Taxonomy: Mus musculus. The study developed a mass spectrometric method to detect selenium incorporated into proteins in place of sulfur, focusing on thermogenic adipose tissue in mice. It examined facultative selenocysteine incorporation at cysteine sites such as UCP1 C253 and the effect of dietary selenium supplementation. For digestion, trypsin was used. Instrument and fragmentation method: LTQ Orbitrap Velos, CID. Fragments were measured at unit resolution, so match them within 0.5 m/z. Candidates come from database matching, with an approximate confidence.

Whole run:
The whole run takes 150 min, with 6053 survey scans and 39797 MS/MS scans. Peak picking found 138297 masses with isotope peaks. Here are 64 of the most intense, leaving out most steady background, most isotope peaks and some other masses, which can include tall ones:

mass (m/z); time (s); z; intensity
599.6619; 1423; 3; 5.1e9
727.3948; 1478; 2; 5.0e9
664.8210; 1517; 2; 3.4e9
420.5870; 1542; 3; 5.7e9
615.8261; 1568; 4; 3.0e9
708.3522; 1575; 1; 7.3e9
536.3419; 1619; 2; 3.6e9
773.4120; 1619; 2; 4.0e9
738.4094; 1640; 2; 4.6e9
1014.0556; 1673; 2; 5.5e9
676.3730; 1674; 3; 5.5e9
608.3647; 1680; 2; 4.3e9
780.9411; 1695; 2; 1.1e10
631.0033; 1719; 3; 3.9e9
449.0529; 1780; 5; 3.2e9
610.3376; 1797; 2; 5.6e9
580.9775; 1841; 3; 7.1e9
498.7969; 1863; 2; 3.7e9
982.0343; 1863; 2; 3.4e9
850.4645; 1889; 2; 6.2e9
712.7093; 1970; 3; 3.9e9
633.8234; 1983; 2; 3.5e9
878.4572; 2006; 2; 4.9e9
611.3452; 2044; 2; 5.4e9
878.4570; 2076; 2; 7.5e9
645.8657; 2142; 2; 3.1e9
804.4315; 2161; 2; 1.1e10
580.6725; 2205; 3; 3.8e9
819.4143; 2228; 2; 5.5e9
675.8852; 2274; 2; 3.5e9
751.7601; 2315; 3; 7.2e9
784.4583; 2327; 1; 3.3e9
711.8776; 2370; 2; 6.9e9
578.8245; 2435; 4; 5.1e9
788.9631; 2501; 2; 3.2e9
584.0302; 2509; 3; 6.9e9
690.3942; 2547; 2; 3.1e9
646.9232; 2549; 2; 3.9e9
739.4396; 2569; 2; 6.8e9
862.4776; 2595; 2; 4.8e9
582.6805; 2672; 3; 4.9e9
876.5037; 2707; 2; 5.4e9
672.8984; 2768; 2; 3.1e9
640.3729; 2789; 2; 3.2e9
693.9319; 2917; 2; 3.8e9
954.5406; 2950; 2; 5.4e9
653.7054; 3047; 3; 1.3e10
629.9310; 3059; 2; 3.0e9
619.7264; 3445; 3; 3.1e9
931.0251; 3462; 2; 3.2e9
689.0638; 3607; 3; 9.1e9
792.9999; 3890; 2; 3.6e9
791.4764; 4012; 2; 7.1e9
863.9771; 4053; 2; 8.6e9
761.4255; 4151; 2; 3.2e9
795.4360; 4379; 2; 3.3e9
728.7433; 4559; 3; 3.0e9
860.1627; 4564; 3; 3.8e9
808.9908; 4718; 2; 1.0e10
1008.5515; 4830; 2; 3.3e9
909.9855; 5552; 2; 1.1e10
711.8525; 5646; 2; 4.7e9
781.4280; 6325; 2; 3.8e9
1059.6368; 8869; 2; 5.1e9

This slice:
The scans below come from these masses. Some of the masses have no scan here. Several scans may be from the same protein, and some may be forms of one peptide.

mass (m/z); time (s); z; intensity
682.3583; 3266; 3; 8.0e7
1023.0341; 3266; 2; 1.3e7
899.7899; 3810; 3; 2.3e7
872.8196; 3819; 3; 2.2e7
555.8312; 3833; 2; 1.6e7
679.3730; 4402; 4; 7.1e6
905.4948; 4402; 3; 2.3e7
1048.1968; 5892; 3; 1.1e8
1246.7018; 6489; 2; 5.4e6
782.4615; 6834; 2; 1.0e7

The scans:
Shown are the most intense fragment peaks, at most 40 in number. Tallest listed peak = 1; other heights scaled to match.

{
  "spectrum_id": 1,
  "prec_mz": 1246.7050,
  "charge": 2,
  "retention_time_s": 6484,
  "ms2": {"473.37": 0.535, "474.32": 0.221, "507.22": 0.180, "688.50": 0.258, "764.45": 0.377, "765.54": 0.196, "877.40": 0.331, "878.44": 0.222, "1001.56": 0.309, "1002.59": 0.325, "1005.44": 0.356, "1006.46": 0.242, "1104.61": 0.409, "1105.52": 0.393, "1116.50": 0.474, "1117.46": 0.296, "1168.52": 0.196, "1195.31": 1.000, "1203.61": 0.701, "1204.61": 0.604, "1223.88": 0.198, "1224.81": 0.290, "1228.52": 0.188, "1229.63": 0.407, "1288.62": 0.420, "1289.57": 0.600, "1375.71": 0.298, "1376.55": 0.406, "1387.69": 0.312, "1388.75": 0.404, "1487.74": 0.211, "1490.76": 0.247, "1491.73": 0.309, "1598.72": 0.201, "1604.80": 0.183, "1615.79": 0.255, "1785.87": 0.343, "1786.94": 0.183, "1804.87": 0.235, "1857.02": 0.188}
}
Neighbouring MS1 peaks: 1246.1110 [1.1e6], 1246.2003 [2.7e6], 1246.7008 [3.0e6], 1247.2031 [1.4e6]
Top candidate: unknown

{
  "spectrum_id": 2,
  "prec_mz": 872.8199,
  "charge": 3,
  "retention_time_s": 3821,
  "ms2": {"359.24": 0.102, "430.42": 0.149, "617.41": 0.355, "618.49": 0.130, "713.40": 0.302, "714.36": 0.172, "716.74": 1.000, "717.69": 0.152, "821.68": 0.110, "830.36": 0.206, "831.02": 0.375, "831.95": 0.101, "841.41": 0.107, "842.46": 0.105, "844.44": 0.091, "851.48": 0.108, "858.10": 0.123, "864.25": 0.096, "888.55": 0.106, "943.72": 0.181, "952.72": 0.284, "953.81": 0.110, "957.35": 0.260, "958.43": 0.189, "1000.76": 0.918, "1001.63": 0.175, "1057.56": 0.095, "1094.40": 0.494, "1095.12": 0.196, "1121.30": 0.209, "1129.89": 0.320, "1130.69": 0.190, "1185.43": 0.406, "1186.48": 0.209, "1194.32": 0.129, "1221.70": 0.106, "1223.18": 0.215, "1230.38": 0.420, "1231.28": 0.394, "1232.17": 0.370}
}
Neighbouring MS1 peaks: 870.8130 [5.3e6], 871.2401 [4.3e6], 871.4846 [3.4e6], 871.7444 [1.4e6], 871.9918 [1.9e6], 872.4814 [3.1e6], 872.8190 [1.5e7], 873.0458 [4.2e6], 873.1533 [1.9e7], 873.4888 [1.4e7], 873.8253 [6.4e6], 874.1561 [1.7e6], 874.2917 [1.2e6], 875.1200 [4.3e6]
Top candidate: [+229.1629]-EAPADEDIDTLK[+229.1629]QDLQK[+229.1629] (confidence 0.99)
Annotation: y8++ at 716.74; b14++ at 1000.76; y15++ at 1094.40; b9+ at 1185.43; y3+ at 617.41; y16++ at 1129.89; b5+ at 713.40; y12++ at 952.72; b7+ at 957.35; b9+ iso1 at 1186.48; b16++ at 1121.30; y10++ at 830.36; b7+ iso1 at 958.43; b5+ iso1 at 714.36; b2+ at 430.42; y3+ iso1 at 618.49; y10-H2O++ at 821.68; b1+ at 359.24

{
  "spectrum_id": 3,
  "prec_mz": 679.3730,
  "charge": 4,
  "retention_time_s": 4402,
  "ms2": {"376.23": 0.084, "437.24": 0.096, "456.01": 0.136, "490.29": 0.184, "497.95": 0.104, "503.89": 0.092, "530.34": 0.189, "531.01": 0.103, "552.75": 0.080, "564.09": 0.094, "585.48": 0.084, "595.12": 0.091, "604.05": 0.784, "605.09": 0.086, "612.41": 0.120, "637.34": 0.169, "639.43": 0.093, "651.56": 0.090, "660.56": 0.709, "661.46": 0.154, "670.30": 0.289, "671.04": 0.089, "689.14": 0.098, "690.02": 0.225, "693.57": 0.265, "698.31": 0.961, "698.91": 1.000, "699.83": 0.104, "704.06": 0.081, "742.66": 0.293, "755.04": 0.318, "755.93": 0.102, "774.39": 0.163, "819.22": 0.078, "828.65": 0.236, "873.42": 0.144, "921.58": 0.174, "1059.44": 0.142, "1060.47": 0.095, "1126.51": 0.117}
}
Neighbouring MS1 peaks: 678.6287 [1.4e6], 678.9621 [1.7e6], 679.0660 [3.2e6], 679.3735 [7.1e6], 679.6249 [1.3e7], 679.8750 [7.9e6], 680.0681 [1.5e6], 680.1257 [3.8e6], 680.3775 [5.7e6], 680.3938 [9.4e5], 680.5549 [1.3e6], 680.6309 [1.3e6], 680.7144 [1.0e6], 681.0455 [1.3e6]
Top candidate: [+229.1629]-LDSTQVGEFLGDNDK[+229.1629]FNK[+229.1629] (confidence 0.99)
Annotation: y8++ at 698.31; b9++ at 604.05; b10++ at 660.56; y9++ at 755.04; y10++ at 828.65; y2+ at 490.29; y12++ at 921.58; y3+ at 637.34; b5+ at 774.39; b6+ at 873.42; b8+ at 1059.44; y6++ at 612.41; b11++ at 689.14; b8+ iso1 at 1060.47; y9+++ at 503.89; b10-H2O++ at 651.56; y1+ at 376.23; y10+++ at 552.75; y10-H2O++ at 819.22

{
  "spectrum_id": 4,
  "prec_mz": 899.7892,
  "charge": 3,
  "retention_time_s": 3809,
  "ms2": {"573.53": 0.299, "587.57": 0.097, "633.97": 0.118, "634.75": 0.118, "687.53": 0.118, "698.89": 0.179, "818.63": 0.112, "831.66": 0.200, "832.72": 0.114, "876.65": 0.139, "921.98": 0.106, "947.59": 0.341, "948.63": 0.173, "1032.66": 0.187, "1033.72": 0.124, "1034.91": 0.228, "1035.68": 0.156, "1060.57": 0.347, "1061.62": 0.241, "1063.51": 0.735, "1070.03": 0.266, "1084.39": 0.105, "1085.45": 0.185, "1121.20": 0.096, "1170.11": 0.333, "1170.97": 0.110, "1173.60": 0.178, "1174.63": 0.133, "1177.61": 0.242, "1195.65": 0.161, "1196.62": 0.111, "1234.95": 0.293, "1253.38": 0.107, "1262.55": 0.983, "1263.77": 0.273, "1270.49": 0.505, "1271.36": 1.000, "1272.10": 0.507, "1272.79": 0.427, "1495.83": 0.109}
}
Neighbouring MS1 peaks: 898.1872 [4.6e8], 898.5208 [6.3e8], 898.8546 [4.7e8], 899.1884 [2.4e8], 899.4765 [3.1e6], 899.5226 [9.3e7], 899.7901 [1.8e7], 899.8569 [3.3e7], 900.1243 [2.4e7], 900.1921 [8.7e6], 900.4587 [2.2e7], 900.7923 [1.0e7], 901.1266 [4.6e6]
Top candidate: [+229.1629]-DLDNMELIEEAYSNPSK[+229.1629]DR (confidence 0.99)
Annotation: b18++ at 1262.55; y16++ at 1063.51; b7+ at 1060.57; b6+ at 947.59; b3+ at 573.53; b7+ iso1 at 1061.62; y5+ at 831.66; y7+ at 1032.66; b8+ at 1173.60; b6+ iso1 at 948.63; y8+ at 1195.65; b8+ iso1 at 1174.63; y7+ iso1 at 1033.72; b4+ at 687.53; y9++ at 633.97; y5+ iso1 at 832.72; b5+ at 818.63; y8+ iso1 at 1196.62; b18-H2O++ at 1253.38; b8++ at 587.57

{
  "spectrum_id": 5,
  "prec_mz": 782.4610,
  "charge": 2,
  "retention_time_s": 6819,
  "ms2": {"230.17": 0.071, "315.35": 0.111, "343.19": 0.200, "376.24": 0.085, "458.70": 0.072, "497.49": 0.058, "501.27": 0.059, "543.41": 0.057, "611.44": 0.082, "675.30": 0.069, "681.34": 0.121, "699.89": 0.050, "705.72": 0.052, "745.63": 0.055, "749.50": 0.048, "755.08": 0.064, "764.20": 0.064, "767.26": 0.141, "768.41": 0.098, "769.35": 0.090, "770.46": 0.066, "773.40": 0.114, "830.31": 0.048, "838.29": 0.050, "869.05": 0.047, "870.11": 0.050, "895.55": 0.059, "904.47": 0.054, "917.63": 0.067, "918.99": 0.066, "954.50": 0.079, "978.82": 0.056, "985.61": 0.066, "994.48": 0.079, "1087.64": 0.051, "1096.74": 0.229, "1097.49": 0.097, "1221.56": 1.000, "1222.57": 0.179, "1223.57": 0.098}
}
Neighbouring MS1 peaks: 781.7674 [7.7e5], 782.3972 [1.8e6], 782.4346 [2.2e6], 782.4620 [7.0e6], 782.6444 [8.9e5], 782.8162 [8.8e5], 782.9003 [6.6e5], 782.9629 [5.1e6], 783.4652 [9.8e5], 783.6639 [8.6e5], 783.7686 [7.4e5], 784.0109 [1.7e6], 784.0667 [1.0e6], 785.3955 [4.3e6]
Top candidate: [+229.1629]-LPGLGEVVFFTR (confidence 0.99)
Annotation: y11+ at 1221.56; b1+ at 343.19; y11+ iso1 at 1222.57; prec-H2O++ at 773.40; a1+ at 315.35; y6+ at 768.41; y11++ at 611.44; y8+ at 954.50; b8+ at 994.48; b7+ at 895.55

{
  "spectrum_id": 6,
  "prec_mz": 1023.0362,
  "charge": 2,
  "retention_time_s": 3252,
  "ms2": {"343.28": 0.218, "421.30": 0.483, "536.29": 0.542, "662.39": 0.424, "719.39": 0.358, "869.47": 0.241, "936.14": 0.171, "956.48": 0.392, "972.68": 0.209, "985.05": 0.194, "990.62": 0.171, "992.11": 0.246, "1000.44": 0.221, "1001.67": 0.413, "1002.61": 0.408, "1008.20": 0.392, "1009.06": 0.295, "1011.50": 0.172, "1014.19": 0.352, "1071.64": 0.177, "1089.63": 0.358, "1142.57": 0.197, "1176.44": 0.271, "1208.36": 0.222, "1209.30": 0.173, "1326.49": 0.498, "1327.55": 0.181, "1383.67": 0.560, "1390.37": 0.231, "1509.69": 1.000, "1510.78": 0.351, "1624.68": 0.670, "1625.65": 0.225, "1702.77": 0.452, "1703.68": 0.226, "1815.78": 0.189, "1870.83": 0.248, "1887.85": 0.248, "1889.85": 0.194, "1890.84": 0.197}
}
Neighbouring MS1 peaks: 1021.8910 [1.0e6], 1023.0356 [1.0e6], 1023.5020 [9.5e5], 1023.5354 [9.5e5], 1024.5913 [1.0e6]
Top candidate: [+229.1629]-RLYGPSSVSFADDFVR (confidence 0.99)
Annotation: b12+ at 1509.69; b13+ at 1624.68; y13+ at 1383.67; y4+ at 536.29; y12+ at 1326.49; y3+ at 421.30; b3+ at 662.39; y8+ at 956.48; b8+ at 1089.63; b4+ at 719.39; prec-H2O++ at 1014.19; b12+ iso1 at 1510.78; b9+ at 1176.44; b15+ at 1870.83; y7+ at 869.47; b13+ iso1 at 1625.65; b7-H2O+ at 972.68; y10+ at 1142.57; y12+ iso1 at 1327.55; b8-H2O+ at 1071.64; b7+ at 990.62; b15++ at 936.14

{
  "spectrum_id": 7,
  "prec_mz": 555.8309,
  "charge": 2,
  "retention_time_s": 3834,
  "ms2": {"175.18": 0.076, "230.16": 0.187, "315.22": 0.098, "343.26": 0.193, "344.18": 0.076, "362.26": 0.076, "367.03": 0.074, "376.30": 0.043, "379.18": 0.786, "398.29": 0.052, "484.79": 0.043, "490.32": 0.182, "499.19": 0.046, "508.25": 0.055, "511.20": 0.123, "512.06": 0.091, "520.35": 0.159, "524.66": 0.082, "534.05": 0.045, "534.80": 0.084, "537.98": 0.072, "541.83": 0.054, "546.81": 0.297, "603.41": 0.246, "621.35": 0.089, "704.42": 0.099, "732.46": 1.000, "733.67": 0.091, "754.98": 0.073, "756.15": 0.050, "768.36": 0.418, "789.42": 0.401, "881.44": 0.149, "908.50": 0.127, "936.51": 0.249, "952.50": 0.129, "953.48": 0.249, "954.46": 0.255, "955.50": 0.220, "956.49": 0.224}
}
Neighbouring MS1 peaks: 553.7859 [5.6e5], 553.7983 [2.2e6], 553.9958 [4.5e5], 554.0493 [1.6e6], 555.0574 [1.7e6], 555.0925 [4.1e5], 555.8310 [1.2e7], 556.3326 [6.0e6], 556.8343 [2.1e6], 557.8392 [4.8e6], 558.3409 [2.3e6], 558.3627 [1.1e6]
Top candidate: [+229.1629]-LFLEGFR (confidence 0.99)
Annotation: b4+ at 732.46; y3+ at 379.18; y6+ at 768.36; b5+ at 789.42; prec-H2O++ at 546.81; b6+ at 936.51; b3+ at 603.41; b1+ at 343.26; b2+ at 490.32; a6+ at 908.50; a4+ at 704.42; a1+ at 315.22; y5+ at 621.35; y1+ at 175.18; y3-NH3+ at 362.26; y4+ at 508.25

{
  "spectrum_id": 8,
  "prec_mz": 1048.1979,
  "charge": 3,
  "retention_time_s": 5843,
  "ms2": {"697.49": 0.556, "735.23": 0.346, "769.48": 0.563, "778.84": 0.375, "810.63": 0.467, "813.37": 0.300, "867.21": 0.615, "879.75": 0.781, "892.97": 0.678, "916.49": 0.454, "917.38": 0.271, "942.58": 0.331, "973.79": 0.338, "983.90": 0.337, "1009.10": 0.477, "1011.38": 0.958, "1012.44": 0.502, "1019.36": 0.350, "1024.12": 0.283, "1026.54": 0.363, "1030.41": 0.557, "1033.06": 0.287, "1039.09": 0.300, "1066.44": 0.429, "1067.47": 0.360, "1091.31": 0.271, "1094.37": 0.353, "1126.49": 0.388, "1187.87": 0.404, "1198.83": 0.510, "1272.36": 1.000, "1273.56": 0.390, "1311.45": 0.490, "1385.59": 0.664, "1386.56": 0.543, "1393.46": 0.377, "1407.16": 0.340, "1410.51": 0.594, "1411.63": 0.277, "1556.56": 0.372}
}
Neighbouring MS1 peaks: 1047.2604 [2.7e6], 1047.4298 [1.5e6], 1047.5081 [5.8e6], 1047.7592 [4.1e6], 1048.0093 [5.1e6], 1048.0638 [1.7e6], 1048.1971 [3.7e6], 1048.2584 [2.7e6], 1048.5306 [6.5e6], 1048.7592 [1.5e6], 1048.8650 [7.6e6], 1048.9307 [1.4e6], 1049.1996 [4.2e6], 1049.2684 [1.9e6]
Top candidate: [+229.1629]-TPQNVPYQDLPHLVNADGQYLFC[+125.0477]R (confidence 0.90)
Annotation: y7+ at 1011.38; y14++ at 879.75; b10+ at 1385.59; b13++ at 867.21; y11+ at 1410.51; b10+ iso1 at 1386.56; y7+ iso1 at 1012.44; y10+ at 1311.45; b16++ at 1009.10; b12++ at 810.63; b14++ at 916.49; b17++ at 1066.44; y19++ at 1187.87; y8+ at 1126.49; y23++ at 1407.16; b15++ at 973.79; y11+ iso1 at 1411.63

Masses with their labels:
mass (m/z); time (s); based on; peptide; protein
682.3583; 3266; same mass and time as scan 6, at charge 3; [+229.1629]-RLYGPSSVSFADDFVR; Serpinh1
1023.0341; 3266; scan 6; [+229.1629]-RLYGPSSVSFADDFVR; Serpinh1
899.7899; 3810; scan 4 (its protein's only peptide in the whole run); [+229.1629]-DLDNMELIEEAYSNPSK[+229.1629]DR; Parp12 (rests on one peptide)
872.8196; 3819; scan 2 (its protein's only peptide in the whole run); [+229.1629]-EAPADEDIDTLK[+229.1629]QDLQK[+229.1629]; Rai14 (rests on one peptide)
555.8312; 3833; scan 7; [+229.1629]-LFLEGFR; Arfgef1
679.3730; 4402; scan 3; [+229.1629]-LDSTQVGEFLGDNDK[+229.1629]FNK[+229.1629]; Arfgef1
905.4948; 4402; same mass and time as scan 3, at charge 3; [+229.1629]-LDSTQVGEFLGDNDK[+229.1629]FNK[+229.1629]; Arfgef1
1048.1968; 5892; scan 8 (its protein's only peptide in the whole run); [+229.1629]-TPQNVPYQDLPHLVNADGQYLFC[+125.0477]R; Mgll (rests on one peptide)
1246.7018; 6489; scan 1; unlabelled; -
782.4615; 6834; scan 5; [+229.1629]-LPGLGEVVFFTR; Atg9a

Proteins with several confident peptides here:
- Scans 3 and 7: 2 peptides of Brefeldin A-inhibited guanine nucleotide-exchange protein 1 (Arfgef1, G3X9K3). These scans cover residues 740-757 and 780-786 of its 1846 residues.